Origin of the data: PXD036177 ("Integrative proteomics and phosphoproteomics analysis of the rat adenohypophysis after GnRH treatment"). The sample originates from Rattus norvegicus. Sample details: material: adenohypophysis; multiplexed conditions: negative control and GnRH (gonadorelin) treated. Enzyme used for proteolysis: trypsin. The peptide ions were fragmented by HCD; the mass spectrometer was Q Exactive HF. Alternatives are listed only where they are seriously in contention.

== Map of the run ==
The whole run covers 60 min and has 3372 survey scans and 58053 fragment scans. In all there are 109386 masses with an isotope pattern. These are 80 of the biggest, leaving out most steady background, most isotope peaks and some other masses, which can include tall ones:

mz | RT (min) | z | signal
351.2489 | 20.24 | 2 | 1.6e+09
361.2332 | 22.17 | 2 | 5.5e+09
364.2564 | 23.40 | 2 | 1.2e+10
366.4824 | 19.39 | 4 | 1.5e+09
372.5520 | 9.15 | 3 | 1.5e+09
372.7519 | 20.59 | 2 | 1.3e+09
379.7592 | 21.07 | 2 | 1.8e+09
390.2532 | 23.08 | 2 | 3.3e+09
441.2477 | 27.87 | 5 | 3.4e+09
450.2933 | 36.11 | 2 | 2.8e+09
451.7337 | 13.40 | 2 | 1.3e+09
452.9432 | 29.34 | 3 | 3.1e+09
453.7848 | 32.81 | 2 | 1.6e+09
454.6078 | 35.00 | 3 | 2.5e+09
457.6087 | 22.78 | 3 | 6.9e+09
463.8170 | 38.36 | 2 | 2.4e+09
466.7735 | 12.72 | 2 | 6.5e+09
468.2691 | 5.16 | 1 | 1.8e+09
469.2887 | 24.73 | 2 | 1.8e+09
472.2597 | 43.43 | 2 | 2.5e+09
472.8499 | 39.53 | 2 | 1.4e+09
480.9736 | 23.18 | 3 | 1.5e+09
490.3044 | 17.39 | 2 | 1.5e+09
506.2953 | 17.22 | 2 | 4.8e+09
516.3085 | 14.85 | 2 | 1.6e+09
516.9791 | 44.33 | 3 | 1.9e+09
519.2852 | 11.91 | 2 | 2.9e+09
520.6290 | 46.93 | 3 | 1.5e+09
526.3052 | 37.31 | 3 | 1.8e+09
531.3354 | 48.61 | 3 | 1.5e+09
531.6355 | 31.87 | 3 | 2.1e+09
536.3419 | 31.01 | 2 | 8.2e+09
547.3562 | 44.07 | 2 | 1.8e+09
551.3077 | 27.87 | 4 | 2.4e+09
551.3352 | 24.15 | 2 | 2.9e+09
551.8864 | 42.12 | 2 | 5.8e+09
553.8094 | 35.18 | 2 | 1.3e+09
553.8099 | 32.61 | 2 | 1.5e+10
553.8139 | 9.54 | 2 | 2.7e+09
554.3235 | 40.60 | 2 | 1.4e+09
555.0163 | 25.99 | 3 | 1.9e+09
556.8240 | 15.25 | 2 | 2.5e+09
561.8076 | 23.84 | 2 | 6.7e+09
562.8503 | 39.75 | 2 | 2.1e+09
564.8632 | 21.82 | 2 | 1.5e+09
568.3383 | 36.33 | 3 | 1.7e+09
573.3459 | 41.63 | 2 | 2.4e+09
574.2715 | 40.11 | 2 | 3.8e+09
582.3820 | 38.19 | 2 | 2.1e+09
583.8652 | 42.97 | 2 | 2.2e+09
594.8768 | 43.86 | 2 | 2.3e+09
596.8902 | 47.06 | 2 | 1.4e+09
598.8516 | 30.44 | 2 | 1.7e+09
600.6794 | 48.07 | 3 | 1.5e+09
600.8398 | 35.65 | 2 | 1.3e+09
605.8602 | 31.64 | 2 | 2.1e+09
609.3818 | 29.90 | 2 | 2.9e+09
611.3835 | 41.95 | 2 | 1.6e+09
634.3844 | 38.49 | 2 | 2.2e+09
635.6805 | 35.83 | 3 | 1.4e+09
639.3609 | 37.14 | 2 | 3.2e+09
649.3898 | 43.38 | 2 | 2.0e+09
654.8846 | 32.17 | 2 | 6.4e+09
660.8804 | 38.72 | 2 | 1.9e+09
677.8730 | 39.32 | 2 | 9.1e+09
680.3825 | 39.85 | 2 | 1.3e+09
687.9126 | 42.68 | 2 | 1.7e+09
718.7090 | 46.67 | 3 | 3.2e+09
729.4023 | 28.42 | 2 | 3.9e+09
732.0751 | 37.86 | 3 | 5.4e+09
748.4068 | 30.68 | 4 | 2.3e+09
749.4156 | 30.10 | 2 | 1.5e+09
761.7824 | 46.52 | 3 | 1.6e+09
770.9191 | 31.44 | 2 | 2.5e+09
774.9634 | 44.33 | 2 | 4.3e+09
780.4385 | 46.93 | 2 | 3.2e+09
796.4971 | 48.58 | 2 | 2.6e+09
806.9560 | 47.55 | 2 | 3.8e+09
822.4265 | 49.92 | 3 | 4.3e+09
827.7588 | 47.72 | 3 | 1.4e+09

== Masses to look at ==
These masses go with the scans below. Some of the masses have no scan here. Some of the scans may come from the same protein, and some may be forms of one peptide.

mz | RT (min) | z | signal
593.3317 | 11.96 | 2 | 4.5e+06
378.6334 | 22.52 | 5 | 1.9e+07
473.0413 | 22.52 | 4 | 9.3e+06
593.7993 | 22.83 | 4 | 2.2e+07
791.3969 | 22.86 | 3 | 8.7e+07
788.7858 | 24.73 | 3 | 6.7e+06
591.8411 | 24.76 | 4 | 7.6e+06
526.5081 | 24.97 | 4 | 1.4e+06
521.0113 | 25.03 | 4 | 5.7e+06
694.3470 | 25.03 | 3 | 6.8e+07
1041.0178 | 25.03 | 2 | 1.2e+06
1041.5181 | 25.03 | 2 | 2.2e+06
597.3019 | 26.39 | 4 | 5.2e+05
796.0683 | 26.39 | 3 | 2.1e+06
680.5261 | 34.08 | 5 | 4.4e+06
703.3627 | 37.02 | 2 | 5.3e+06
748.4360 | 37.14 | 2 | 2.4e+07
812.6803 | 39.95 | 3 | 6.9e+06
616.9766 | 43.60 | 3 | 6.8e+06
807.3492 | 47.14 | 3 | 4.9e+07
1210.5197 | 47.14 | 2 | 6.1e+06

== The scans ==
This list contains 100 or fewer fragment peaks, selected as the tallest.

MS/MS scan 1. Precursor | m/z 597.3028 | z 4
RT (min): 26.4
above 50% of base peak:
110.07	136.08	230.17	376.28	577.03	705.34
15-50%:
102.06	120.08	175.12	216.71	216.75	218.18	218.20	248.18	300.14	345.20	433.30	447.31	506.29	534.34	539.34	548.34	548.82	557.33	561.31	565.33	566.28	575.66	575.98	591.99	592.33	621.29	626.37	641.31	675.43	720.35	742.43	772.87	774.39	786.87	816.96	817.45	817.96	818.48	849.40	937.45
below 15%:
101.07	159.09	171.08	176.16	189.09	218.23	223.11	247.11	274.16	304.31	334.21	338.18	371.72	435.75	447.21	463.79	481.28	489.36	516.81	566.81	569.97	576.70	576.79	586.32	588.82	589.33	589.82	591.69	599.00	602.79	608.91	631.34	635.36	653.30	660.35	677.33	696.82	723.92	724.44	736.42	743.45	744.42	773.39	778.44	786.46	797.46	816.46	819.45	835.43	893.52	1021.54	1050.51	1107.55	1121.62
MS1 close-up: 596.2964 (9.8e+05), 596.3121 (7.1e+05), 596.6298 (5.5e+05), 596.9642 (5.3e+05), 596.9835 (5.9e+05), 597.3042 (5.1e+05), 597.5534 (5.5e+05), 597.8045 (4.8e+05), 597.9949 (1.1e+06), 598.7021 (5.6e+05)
Best match: [+229.1629]-C[+57.0215]NK[+229.1629]MC[+57.0215]EAGYSTSYK[+229.1629] 0.99
From: Cathepsin B (Ctsb, P00787)
Labelled peaks: 376.28 = y1; 136.08 = imm Y; 230.17 = whole tag; 705.34 = b8++; 539.34 = y2; 626.37 = y3; 641.31 = b6++; 786.87 = b9++; 102.06 = imm E; 696.82 = b8-NH3++; 576.79 = b5++
Probable co-eluting peptide: [+229.1629]-ETAENYLGHTAK[+229.1629] [z=3] - 447.31 = y2; 660.35 = b4; 774.39 = b5; 937.45 = b6; 1107.55 = b8

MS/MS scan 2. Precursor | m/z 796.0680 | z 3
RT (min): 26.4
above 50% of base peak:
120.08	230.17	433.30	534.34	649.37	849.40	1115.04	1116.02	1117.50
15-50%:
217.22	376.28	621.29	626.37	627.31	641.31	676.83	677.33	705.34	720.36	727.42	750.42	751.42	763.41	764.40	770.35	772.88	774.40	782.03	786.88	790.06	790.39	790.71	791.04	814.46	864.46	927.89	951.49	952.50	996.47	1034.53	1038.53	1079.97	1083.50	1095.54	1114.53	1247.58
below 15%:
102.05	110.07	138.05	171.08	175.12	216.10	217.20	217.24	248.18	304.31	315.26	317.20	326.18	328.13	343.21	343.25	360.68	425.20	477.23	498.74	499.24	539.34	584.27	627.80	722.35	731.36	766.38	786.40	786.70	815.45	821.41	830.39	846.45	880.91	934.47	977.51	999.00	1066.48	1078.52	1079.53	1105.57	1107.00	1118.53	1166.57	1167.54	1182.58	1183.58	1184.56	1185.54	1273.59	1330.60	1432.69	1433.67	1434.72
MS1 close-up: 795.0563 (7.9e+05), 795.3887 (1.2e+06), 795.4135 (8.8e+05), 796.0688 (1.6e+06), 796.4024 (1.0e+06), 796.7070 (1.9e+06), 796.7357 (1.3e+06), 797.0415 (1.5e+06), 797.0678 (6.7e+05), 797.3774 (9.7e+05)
Same neutral mass as scan 1, in a different charge state and at about the same time. Shared peaks include scan 1's b6++, b8++, b9++, y1, y2 and y3.
Best match: [+229.1629]-C[+57.0215]NK[+229.1629]MC[+57.0215]EAGYSTSYK[+229.1629] 0.99
From: Cathepsin B (Ctsb, P00787)
Labelled peaks: 230.17 = whole tag; 376.28 = y1; 814.46 = y5; 790.39 = precursor-NH3+++; 786.88 = b9++; 641.31 = b6++; 705.34 = b8++; 727.42 = y4; 1034.53 = y7; 626.37 = y3; 677.33 = b7++ M+1; 790.06 = precursor-H2O+++; 676.83 = b7++; 539.34 = y2; 830.39 = b10++; 977.51 = y6; 1105.57 = y8; 880.91 = b11++; 999.00 = y13++; 102.05 = imm E

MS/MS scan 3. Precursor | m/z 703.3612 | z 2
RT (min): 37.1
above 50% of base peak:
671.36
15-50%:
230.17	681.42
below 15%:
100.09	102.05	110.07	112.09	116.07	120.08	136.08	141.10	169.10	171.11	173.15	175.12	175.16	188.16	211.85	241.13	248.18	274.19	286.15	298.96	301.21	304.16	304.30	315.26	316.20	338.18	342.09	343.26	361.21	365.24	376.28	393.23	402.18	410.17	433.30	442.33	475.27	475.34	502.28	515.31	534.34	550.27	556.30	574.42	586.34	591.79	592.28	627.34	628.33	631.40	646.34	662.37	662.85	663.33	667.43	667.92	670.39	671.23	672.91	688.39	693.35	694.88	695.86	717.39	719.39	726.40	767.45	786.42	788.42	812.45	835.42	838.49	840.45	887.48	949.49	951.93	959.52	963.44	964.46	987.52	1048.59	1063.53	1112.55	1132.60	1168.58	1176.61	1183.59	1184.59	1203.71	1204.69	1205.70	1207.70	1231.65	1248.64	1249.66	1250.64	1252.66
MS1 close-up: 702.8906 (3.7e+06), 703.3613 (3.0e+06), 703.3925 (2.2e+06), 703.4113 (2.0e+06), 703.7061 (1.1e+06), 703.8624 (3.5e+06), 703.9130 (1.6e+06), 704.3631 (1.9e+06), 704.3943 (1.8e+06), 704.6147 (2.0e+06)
Best match: [+229.1629]-YYAVNFPM[+15.9949]R 0.90
From: a variant or close relative of Histone deacetylase 1 (Hdac1, Q4QQW4)
Labelled peaks: 671.36 = precursor-CH4SO++; 230.17 = whole tag; 175.12 = y1; 840.45 = b5; 393.23 = b1; 949.49 = y8-CH4SO; 987.52 = b6; 627.34 = b3; 120.08 = imm F; 726.40 = b4; 959.52 = a6; 136.08 = imm Y; 365.24 = a1; 556.30 = b2; 502.28 = y4-CH4SO; 112.09 = imm R-NH3; 402.18 = y3-NH3; 812.45 = a5

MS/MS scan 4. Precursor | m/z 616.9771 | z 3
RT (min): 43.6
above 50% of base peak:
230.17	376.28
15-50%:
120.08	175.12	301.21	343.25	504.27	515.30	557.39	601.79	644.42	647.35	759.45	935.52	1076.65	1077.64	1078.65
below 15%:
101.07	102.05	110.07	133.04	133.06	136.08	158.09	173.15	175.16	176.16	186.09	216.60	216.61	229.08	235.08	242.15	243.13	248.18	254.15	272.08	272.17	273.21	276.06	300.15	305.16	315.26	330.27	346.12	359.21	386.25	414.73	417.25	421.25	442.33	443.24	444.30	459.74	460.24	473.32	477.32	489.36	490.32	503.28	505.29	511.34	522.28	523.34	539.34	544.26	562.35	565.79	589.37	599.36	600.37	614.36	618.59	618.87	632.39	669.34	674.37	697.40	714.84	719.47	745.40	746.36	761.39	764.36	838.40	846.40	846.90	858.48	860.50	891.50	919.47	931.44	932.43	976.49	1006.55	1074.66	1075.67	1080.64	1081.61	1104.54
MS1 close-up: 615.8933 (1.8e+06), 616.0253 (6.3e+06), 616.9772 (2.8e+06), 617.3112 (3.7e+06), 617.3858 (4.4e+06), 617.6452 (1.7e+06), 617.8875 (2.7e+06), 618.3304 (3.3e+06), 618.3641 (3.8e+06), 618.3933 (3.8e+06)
Best match: [+229.1629]-EYFFDRDPEVFR 0.99
From: A-type voltage-gated potassium channel KCND3 (Kcnd3, Q62897)
Labelled peaks: 230.17 = whole tag; 647.35 = y5; 120.08 = imm F; 504.27 = b2-H2O; 601.79 = b7++; 175.12 = y1; 459.74 = y7++; 714.84 = b9++; 136.08 = imm Y; 669.34 = b3; 764.36 = b10++; 522.28 = b2; 931.44 = b5; 421.25 = y3; 158.09 = y1-NH3; 102.05 = imm E; 305.16 = y2-NH3; 359.21 = b1; 544.26 = b6++

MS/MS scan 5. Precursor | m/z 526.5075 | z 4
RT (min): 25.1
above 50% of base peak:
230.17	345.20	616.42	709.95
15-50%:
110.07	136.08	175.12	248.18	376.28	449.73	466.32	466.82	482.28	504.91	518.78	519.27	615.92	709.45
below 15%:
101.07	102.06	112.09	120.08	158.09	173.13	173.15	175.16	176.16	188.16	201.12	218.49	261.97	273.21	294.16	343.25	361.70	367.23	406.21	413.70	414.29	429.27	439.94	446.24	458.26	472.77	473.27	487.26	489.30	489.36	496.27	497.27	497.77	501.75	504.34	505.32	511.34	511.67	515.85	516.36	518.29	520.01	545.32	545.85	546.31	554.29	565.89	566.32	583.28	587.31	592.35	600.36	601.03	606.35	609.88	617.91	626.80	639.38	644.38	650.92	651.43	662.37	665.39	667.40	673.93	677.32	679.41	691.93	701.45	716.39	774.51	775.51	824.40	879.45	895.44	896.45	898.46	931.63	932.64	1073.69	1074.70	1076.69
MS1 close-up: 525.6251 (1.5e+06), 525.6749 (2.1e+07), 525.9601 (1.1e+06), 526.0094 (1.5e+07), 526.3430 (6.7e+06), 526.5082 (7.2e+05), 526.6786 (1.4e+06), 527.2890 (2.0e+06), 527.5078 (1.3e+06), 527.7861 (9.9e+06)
Best match: [+229.1629]-HYGYTSYSVSDSEK[+229.1629] and a sodium ion in place of a proton (+21.982 Da), position not fixed by the fragments 0.40
From: Cathepsin B (Ctsb, P00787), if the peptide is right
Labelled peaks: 230.17 = whole tag; 376.28 = y1; 110.07 = imm H; 136.08 = imm Y; 626.80 = y9++; 367.23 = b1; 677.32 = y10++; 587.31 = b3; 102.06 = imm E; 583.28 = y8++; 505.32 = y2; 294.16 = b3++; 501.75 = y7++; 592.35 = y3

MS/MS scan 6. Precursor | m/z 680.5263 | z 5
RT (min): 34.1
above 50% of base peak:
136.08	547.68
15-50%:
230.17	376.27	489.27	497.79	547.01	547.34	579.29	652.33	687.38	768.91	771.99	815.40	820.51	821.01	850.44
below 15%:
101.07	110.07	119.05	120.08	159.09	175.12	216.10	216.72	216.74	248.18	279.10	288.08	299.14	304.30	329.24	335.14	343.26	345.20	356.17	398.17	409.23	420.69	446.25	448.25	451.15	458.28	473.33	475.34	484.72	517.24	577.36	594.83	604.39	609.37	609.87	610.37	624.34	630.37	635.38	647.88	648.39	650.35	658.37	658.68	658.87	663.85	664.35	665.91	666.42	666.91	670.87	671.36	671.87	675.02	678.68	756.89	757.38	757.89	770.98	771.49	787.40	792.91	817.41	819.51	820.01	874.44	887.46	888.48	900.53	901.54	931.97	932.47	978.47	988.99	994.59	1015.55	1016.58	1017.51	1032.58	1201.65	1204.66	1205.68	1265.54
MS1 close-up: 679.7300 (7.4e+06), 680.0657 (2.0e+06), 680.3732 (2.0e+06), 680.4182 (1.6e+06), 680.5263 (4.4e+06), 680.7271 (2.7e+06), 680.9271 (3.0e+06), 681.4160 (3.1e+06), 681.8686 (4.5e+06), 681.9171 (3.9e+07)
Best match: [+229.1629]-VC[+57.0215]YYYDGDVGNYYYGQGHPMK[+229.1629]PHR selected as M+1 0.99
From: Histone deacetylase 1 (Hdac1, Q4QQW4)
Labelled peaks: 136.08 = imm Y; 652.33 = b3; 815.40 = b4; 850.44 = y12++; 768.91 = y11++; 489.27 = b2; 230.17 = whole tag; 497.79 = y6++; 687.38 = y10++; 175.12 = y1; 329.24 = b1; 1017.51 = y15++; 288.08 = int. DGD; 335.14 = int. GNY; 658.87 = y9++; 409.23 = y3; 932.47 = y13++ M+1; 1265.54 = b8; 994.59 = y6; 624.34 = a3; 110.07 = imm H; 678.68 = y15+++; 451.15 = int. YDGD; 931.97 = y13++; 650.35 = y9-NH3++; 594.83 = y8++; 988.99 = y14++; 978.47 = b5; 787.40 = a4; 101.07 = imm Q

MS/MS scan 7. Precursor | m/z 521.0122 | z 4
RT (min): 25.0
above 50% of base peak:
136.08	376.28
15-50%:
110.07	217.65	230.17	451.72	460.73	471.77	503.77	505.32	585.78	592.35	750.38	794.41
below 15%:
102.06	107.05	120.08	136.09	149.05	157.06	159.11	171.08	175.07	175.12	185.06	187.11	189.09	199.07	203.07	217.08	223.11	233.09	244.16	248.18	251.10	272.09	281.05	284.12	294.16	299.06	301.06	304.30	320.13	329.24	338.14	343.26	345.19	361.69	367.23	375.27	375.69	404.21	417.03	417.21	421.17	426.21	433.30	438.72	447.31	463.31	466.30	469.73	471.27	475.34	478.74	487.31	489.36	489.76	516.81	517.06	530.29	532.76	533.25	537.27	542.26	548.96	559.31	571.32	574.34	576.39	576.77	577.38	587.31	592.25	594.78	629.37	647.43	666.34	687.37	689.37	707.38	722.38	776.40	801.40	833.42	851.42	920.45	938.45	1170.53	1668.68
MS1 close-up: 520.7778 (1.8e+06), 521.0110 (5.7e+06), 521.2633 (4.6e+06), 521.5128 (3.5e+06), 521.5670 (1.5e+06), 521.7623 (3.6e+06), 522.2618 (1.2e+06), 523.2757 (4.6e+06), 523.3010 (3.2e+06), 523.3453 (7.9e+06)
Best match: [+229.1629]-HYGYTSYSVSDSEK[+229.1629] 0.99
From: Cathepsin B (Ctsb, P00787)
Labelled peaks: 376.28 = y1; 136.08 = imm Y; 592.35 = y3; 505.32 = y2; 585.78 = b8-H2O++; 110.07 = imm H; 460.73 = b6-H2O++; 230.17 = whole tag; 750.38 = b4; 794.41 = y5; 367.23 = b1; 203.07 = int. SD; 707.38 = y4; 587.31 = b3; 417.21 = b5-H2O++; 426.21 = b5++; 469.73 = b6++; 776.40 = y5-H2O; 920.45 = b6-H2O; 102.06 = imm E; 938.45 = b6; 189.09 = int. TS; 175.07 = int. SD-CO; 320.13 = int. SYS-H2O; 542.26 = b7-H2O++; 487.31 = y2-H2O; 530.29 = b2; 851.42 = b5; 171.08 = int. TS-H2O; 375.69 = b4++; 594.78 = b8++; 294.16 = b3++; 223.11 = int. SY-CO; 722.38 = a4; 159.11 = int. SV-CO; 217.08 = int. SE; 244.16 = y2-H2O++; 233.09 = int. SY-H2O; 187.11 = int. SV; 251.10 = int. SY; 689.37 = y4-H2O; 1170.53 = b8-H2O; 574.34 = y3-H2O; 833.42 = b5-H2O; 199.07 = int. SE-H2O; 338.14 = int. SYS; 345.19 = y4-H2O++; 185.06 = int. SD-H2O

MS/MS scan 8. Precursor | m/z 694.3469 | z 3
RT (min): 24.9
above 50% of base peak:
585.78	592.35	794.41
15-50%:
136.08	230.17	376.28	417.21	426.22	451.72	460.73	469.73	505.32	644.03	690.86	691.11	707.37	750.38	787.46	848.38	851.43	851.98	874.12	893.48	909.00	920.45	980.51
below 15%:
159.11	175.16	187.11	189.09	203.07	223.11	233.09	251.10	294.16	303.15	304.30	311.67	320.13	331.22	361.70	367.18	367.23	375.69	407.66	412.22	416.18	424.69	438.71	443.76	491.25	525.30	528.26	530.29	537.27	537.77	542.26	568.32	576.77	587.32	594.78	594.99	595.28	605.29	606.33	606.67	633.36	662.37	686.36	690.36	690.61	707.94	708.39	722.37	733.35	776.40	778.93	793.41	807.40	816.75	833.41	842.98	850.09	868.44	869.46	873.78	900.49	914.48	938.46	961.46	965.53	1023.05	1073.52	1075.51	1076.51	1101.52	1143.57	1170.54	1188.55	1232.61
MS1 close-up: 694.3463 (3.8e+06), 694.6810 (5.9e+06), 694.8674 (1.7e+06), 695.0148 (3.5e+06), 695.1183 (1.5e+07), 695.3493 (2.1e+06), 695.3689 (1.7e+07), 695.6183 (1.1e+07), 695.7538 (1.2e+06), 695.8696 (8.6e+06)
The same neutral mass as scan 7, in a different charge state and at about the same time. The peaks in common include scan 7's b5++, b6, b6++, b8++, y1, y2, y3 and y5.
Best match: [+229.1629]-HYGYTSYSVSDSEK[+229.1629] 0.99
From: Cathepsin B (Ctsb, P00787)
Labelled peaks: 794.41 = y5; 585.78 = b8-H2O++; 592.35 = y3; 376.28 = y1; 136.08 = imm Y; 230.17 = whole tag; 460.73 = b6-H2O++; 505.32 = y2; 750.38 = b4; 980.51 = y7; 417.21 = b5-H2O++; 469.73 = b6++; 893.48 = y6; 851.43 = b5; 426.22 = b5++; 920.45 = b6-H2O; 938.46 = b6; 587.32 = b3; 367.23 = b1; 542.26 = b7-H2O++; 1170.54 = b8-H2O; 375.69 = b4++; 159.11 = int. SV-CO; 595.28 = b8++ M+1; 1188.55 = b8; 776.40 = y5-H2O; 594.78 = b8++; 530.29 = b2; 187.11 = int. SV; 294.16 = b3++; 203.07 = int. SD; 1101.52 = b7; 251.10 = int. SY; 833.41 = b5-H2O; 223.11 = int. SY-CO; 1073.52 = a7; 189.09 = int. TS; 233.09 = int. SY-H2O; 1143.57 = y8; 690.36 = y4-NH3

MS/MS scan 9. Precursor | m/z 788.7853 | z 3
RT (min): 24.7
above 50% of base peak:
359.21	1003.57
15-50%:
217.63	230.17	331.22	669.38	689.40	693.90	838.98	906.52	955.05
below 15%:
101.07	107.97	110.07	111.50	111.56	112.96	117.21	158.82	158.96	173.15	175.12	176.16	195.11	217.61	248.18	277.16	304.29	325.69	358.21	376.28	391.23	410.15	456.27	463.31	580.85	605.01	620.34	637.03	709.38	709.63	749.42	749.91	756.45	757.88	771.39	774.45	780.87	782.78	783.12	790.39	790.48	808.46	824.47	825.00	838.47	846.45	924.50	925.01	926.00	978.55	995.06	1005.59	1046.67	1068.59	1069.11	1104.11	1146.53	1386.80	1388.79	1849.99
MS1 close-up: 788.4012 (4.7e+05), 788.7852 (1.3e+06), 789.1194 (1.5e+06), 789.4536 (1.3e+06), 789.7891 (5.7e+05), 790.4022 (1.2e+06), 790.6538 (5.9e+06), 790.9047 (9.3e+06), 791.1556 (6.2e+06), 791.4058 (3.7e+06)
Best match: [+229.1629]-EPPPVTQPENK[+229.1629]PESK[+229.1629] 0.99
From: BAG family molecular chaperone regulator 3 (Bag3, A6IA08)
Labelled peaks: 359.21 = b1; 1003.57 = y14++; 669.38 = y14+++; 230.17 = whole tag; 693.90 = y8++; 689.40 = y4; 331.22 = a1; 955.05 = y13++; 906.52 = y12++; 838.98 = b11++ M+1; 456.27 = b2; 637.03 = y13+++; 783.12 = precursor-NH3+++; 1386.80 = y8; 580.85 = y6++; 978.55 = b7; 838.47 = b11++; 463.31 = y2; 749.42 = y9-NH3++; 808.46 = y10++; 620.34 = int. PPPVTQ; 376.28 = y1; 391.23 = int. PPPV; 782.78 = precursor-H2O+++; 924.50 = int. PENK[+229.1629]PE; 101.07 = imm Q; 195.11 = int. PP; 1046.67 = y5

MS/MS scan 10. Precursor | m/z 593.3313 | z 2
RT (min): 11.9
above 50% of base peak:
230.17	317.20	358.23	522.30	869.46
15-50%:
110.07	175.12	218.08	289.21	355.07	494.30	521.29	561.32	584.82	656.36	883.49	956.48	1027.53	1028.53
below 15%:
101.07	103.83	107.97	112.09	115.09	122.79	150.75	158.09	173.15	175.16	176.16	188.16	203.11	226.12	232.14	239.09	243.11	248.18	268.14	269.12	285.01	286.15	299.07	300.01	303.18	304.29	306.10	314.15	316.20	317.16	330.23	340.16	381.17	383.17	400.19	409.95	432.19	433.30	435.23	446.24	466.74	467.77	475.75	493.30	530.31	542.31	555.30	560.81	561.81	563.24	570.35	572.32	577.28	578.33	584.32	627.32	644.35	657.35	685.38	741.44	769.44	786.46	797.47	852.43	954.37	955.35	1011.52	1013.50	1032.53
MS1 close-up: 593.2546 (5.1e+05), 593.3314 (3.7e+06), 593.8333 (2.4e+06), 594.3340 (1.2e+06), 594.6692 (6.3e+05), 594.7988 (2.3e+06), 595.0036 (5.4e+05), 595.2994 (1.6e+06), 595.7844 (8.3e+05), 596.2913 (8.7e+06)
Best match: [+229.1629]-SPQNLNQR 0.98
From: Zinc finger MYM-type containing 2 (Zmym2, A0ABK0L8Q0)
Labelled peaks: 230.17 = whole tag; 869.46 = y7; 317.20 = b1; 175.12 = y1; 656.36 = b4; 584.82 = precursor-NH3++; 289.21 = a1; 883.49 = b6; 769.44 = b5; 584.32 = precursor-H2O++; 112.09 = imm R-NH3; 542.31 = b3; 286.15 = y2-NH3; 158.09 = y1-NH3; 400.19 = y3-NH3; 644.35 = y5; 435.23 = y7++; 852.43 = y7-NH3; 627.32 = y5-NH3; 340.16 = int. PQN; 101.07 = imm Q; 530.31 = y4; 303.18 = y2

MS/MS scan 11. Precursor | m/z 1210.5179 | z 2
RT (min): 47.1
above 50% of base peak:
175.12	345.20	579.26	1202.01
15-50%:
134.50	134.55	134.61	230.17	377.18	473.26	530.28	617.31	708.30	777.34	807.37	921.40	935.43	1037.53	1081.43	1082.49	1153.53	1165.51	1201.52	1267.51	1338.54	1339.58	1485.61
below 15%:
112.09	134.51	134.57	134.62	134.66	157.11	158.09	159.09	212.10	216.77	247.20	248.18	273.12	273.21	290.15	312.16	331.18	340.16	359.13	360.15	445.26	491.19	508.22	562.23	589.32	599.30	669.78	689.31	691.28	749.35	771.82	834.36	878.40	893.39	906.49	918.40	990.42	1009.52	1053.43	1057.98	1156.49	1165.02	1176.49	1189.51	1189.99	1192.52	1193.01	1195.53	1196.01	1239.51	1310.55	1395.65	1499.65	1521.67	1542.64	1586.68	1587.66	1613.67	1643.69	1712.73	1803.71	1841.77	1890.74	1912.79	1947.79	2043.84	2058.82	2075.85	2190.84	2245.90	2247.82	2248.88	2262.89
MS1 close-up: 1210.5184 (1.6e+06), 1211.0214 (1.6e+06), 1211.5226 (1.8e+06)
Best match: [+229.1629]-DQGSC[+57.0215]GSC[+57.0215]WAFGAVEAMSDR 0.99
From: Cathepsin B (Ctsb, P00787)
Labelled peaks: 175.12 = y1; 345.20 = b1; 1202.01 = precursor-NH3++; 579.26 = y5; 935.43 = y9; 1201.52 = precursor-H2O++; 1082.49 = y10; 473.26 = b2; 1338.54 = b10; 230.17 = whole tag; 1153.53 = y11; 708.30 = y6; 1081.43 = b8; 1485.61 = b11; 617.31 = b4; 807.37 = y7; 1267.51 = b9; 530.28 = b3; 921.40 = b7; 777.34 = b5; 377.18 = y3; 508.22 = y4; 2245.90 = b19; 1613.67 = b13; 1841.77 = b15; 2075.85 = y19; 834.36 = b6; 1499.65 = y13; 1643.69 = y15; 445.26 = a2; 1712.73 = b14; 878.40 = y8; 360.15 = y3-NH3; 1947.79 = y18; 1239.51 = a9; 1542.64 = b12; 1803.71 = y16; 1586.68 = y14; 2058.82 = y19-NH3; 290.15 = y2; 112.09 = imm R-NH3; 491.19 = y4-NH3; 1053.43 = a8; 158.09 = y1-NH3; 562.23 = y5-NH3; 1890.74 = y17; 273.12 = y2-NH3; 159.09 = imm W; 1912.79 = b16; 691.28 = y6-NH3; 157.11 = y1-H2O; 1310.55 = a10; 2043.84 = b17; 599.30 = b4-H2O; 918.40 = y9-NH3

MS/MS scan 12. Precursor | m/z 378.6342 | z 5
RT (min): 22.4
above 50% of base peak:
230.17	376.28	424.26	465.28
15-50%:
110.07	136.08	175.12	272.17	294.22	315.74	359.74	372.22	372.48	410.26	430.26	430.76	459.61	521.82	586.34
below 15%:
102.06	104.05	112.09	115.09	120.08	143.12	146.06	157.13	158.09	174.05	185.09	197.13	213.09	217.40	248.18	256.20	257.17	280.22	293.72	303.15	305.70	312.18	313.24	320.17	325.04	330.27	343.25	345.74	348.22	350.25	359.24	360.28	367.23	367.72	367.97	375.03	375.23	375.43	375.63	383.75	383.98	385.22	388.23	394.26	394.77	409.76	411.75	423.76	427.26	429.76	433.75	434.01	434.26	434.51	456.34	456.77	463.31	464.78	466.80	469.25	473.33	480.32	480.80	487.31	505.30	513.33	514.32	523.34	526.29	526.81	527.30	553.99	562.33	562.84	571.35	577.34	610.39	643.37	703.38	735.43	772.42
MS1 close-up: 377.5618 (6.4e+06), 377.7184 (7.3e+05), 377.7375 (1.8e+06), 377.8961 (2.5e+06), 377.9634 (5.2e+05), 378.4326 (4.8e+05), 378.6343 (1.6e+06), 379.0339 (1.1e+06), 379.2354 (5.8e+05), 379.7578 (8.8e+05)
Best match: [+229.1629]-K[+229.1629]MEIYRPHK[+229.1629] 0.99
From: Histone deacetylase 1 (Hdac1, Q4QQW4)
Labelled peaks: 465.28 = y5++; 424.26 = b3++; 376.28 = y1; 230.17 = whole tag; 110.07 = imm H; 294.22 = b1++; 359.74 = b2++; 521.82 = y6++; 136.08 = imm Y; 586.34 = y7++; 459.61 = b7+++; 610.39 = y3; 375.03 = precursor-H2O^5; 383.75 = y4++; 102.06 = imm E; 427.26 = b6+++; 305.70 = y3++; 375.23 = precursor-NH3^5; 104.05 = imm M; 577.34 = y7-H2O++; 480.80 = b4++; 257.17 = y2++; 456.77 = y5-NH3++; 320.17 = int. YR; 348.22 = y6+++; 375.43 = precursor-NH3^5 M+1; 112.09 = imm R-NH3; 513.33 = y2; 505.30 = b8+++; 375.63 = precursor-NH3^5 M+2; 562.33 = b5++

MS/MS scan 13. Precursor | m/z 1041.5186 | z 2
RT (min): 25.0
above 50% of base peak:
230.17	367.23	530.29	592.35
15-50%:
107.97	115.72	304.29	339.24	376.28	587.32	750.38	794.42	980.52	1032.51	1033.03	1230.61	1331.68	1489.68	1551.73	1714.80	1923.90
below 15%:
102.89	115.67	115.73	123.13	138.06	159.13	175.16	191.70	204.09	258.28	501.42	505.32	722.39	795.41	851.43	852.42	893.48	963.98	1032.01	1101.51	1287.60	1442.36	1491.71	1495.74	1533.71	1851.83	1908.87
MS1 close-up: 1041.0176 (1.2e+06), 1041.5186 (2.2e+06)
Best match: [+229.1629]-HYGYTSYSVSDSEK[+229.1629] selected as M+1 0.99
From: Cathepsin B (Ctsb, P00787)
Labelled peaks: 367.23 = b1; 592.35 = y3; 230.17 = whole tag; 530.29 = b2; 376.28 = y1; 1551.73 = y12; 1714.80 = y13; 1489.68 = b11; 794.42 = y5; 339.24 = a1; 750.38 = b4; 980.52 = y7; 1230.61 = y9; 1032.51 = precursor-NH3++; 587.32 = b3; 722.39 = a4; 1032.01 = precursor-H2O++; 851.43 = b5; 893.48 = y6; 505.32 = y2; 1533.71 = y12-H2O; 1101.51 = b7; 1287.60 = b9

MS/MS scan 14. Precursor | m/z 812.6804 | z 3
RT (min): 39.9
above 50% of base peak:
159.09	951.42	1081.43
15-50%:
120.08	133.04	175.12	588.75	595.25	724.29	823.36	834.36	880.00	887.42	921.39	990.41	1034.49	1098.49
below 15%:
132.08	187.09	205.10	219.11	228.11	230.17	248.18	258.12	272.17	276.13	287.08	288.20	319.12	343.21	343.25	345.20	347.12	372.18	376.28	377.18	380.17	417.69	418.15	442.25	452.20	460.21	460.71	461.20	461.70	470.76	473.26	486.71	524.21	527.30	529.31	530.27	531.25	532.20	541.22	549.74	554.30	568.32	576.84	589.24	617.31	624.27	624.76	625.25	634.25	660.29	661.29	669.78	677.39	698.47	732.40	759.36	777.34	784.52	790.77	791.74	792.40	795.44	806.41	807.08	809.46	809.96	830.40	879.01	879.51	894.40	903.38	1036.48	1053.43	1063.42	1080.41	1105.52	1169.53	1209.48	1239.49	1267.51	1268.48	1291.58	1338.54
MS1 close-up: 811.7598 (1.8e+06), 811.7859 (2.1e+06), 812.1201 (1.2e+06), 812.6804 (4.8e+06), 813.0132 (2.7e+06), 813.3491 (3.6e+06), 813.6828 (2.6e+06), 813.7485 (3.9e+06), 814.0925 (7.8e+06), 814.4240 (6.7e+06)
Relative to scan 11, this peptide measures about 16.00 Da heavier. Recurring here: scan 11's b5, b6, b7, b8, b9, b10, y1 and y3. Moved by the same mass: that scan's y4 to 524.21, y5 to 595.25, y6 to 724.29, y7 to 823.36, y8 to 894.40.
Best match: [+229.1629]-DQGSC[+57.0215]GSC[+57.0215]WAFGAVEAM[+15.9949]SDR 0.99
From: Cathepsin B (Ctsb, P00787)
Labelled peaks: 159.09 = imm W; 1081.43 = b8; 951.42 = y9; 887.42 = y9-CH4SO; 1098.49 = y10; 724.29 = y6; 1034.49 = y10-CH4SO; 921.39 = b7; 175.12 = y1; 823.36 = y7; 120.08 = imm F; 595.25 = y5; 133.04 = imm C(cam); 834.36 = b6; 1169.53 = y11; 1338.54 = b10; 660.29 = y6-CH4SO; 617.31 = b4; 894.40 = y8; 230.17 = whole tag; 903.38 = b7-H2O; 777.34 = b5; 1105.52 = y11-CH4SO; 531.25 = y5-CH4SO; 276.13 = int. AFG; 830.40 = y8-CH4SO; 377.18 = y3; 1053.43 = a8; 524.21 = y4; 1063.42 = b8-H2O; 1267.51 = b9; 205.10 = int. FG; 319.12 = int. C[+57.0215]W-CO; 345.20 = b1; 473.26 = b2; 258.12 = int. WA; 347.12 = int. C[+57.0215]W; 219.11 = int. AF; 530.27 = b3

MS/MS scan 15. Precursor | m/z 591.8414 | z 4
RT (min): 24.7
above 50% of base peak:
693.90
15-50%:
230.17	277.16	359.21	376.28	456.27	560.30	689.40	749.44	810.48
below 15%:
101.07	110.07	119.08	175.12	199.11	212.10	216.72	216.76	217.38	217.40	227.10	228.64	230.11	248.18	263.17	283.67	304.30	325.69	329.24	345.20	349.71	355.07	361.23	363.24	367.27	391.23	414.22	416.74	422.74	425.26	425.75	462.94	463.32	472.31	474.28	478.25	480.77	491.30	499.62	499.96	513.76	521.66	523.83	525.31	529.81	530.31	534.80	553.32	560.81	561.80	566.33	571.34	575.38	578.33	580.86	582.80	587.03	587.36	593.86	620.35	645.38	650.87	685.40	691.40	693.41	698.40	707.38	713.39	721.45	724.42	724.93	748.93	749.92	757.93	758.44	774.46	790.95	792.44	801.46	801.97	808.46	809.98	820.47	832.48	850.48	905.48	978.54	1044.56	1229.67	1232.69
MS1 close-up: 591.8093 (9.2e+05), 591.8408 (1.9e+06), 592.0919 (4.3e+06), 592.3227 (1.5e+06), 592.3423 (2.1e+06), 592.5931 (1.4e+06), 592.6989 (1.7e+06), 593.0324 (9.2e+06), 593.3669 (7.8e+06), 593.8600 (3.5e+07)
The same neutral mass as scan 9, in a different charge state and at about the same time. Recurring here: that scan's b1, b2, b7, y1, y4, y6++, y8++ and y10++.
Best match: [+229.1629]-EPPPVTQPENK[+229.1629]PESK[+229.1629] 0.99
From: BAG family molecular chaperone regulator 3 (Bag3, A6IA08)
Labelled peaks: 693.90 = y8++; 456.27 = b2; 749.44 = b5; 689.40 = y4; 230.17 = whole tag; 376.28 = y1; 359.21 = b1; 580.86 = y6++; 808.46 = y10++; 698.40 = int. PENK[+229.1629]; 462.94 = y8+++; 101.07 = imm Q; 391.23 = int. PPPV; 645.38 = y7++; 832.48 = b6-H2O; 553.32 = b3; 523.83 = y5++; 850.48 = b6; 978.54 = b7; 757.93 = y9++; 345.20 = y4++; 748.93 = y9-H2O++; 685.40 = y8-NH3++

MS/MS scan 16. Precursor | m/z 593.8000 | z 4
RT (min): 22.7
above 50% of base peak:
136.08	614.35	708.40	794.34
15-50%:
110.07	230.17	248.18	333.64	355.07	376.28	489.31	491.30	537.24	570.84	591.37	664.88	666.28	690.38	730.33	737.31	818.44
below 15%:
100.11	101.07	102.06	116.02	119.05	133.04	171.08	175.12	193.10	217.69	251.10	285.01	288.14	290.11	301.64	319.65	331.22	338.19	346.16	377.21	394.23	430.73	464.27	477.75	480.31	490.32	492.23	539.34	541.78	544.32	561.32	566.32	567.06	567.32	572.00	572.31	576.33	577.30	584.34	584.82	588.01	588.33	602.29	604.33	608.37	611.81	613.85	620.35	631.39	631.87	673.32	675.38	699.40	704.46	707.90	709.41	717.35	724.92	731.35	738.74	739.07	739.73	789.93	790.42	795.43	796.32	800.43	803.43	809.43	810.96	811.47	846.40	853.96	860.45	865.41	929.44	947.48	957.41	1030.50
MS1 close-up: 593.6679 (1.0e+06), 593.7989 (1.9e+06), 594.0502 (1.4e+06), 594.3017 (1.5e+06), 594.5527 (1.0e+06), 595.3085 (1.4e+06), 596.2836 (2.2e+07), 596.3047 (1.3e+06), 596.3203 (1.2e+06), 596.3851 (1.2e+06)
Best match: [+229.1629]-M[+15.9949]C[+57.0215]EAGYSTSYK[+229.1629]EDK[+229.1629] 0.99
From: Cathepsin B (Ctsb, P00787)
Labelled peaks: 136.08 = imm Y; 708.40 = y8++; 794.34 = b5; 614.35 = y6++; 376.28 = y1; 664.88 = y7++; 570.84 = y5++; 230.17 = whole tag; 489.31 = y4++; 666.28 = b3; 818.44 = y10++; 491.30 = y2; 737.31 = b4; 537.24 = b2; 620.35 = y3; 377.21 = b1; 102.06 = imm E; 789.93 = y9++; 957.41 = b6; 709.41 = int. TSYK[+229.1629]; 673.32 = b4-CH4SO; 853.96 = y11++; 809.43 = y10-H2O++; 699.40 = y8-H2O++; 133.04 = imm C(cam); 251.10 = int. YS

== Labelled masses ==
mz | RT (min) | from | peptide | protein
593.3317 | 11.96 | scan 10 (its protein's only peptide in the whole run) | [+229.1629]-SPQNLNQR | Zmym2 (rests on one peptide)
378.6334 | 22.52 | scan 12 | [+229.1629]-K[+229.1629]MEIYRPHK[+229.1629] | Hdac1
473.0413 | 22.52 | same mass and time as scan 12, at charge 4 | [+229.1629]-K[+229.1629]MEIYRPHK[+229.1629] | Hdac1
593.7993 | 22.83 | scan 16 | [+229.1629]-M[+15.9949]C[+57.0215]EAGYSTSYK[+229.1629]EDK[+229.1629] | Ctsb
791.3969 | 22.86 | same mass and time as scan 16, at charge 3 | [+229.1629]-M[+15.9949]C[+57.0215]EAGYSTSYK[+229.1629]EDK[+229.1629] | Ctsb
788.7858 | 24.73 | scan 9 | [+229.1629]-EPPPVTQPENK[+229.1629]PESK[+229.1629] | Bag3
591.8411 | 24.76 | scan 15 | [+229.1629]-EPPPVTQPENK[+229.1629]PESK[+229.1629] | Bag3
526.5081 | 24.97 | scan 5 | [+229.1629]-HYGYTSYSVSDSEK[+229.1629] and a sodium ion in place of a proton (+21.982 Da), position not fixed by the fragments (only a guess) | Ctsb, if the peptide is right
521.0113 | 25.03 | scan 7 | [+229.1629]-HYGYTSYSVSDSEK[+229.1629] | Ctsb
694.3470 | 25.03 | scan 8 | [+229.1629]-HYGYTSYSVSDSEK[+229.1629] | Ctsb
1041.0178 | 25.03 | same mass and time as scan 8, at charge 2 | [+229.1629]-HYGYTSYSVSDSEK[+229.1629] | Ctsb
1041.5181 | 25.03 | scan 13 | [+229.1629]-HYGYTSYSVSDSEK[+229.1629] selected as M+1 | Ctsb
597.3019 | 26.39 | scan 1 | [+229.1629]-C[+57.0215]NK[+229.1629]MC[+57.0215]EAGYSTSYK[+229.1629] | Ctsb
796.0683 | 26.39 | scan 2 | [+229.1629]-C[+57.0215]NK[+229.1629]MC[+57.0215]EAGYSTSYK[+229.1629] | Ctsb
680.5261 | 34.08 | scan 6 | [+229.1629]-VC[+57.0215]YYYDGDVGNYYYGQGHPMK[+229.1629]PHR selected as M+1 | Hdac1
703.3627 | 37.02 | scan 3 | [+229.1629]-YYAVNFPM[+15.9949]R | a variant or close relative of Hdac1
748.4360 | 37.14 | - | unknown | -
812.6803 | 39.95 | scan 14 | [+229.1629]-DQGSC[+57.0215]GSC[+57.0215]WAFGAVEAM[+15.9949]SDR | Ctsb
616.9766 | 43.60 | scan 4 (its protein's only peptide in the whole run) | [+229.1629]-EYFFDRDPEVFR | Kcnd3 (rests on one peptide)
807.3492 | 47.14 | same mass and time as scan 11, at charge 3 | [+229.1629]-DQGSC[+57.0215]GSC[+57.0215]WAFGAVEAMSDR | Ctsb
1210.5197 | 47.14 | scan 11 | [+229.1629]-DQGSC[+57.0215]GSC[+57.0215]WAFGAVEAMSDR | Ctsb

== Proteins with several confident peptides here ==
- Scans 1, 2, 7, 8, 11, 13, 14 and 16: 4 peptides of Cathepsin B (Ctsb, P00787). These scans cover residues 101-120 and 207-237 of its 339 residues. Scan 5 may belong here too.
- Scans 3, 6 and 12: 3 peptides of Histone deacetylase 1 (Hdac1, Q4QQW4) or of its close relatives.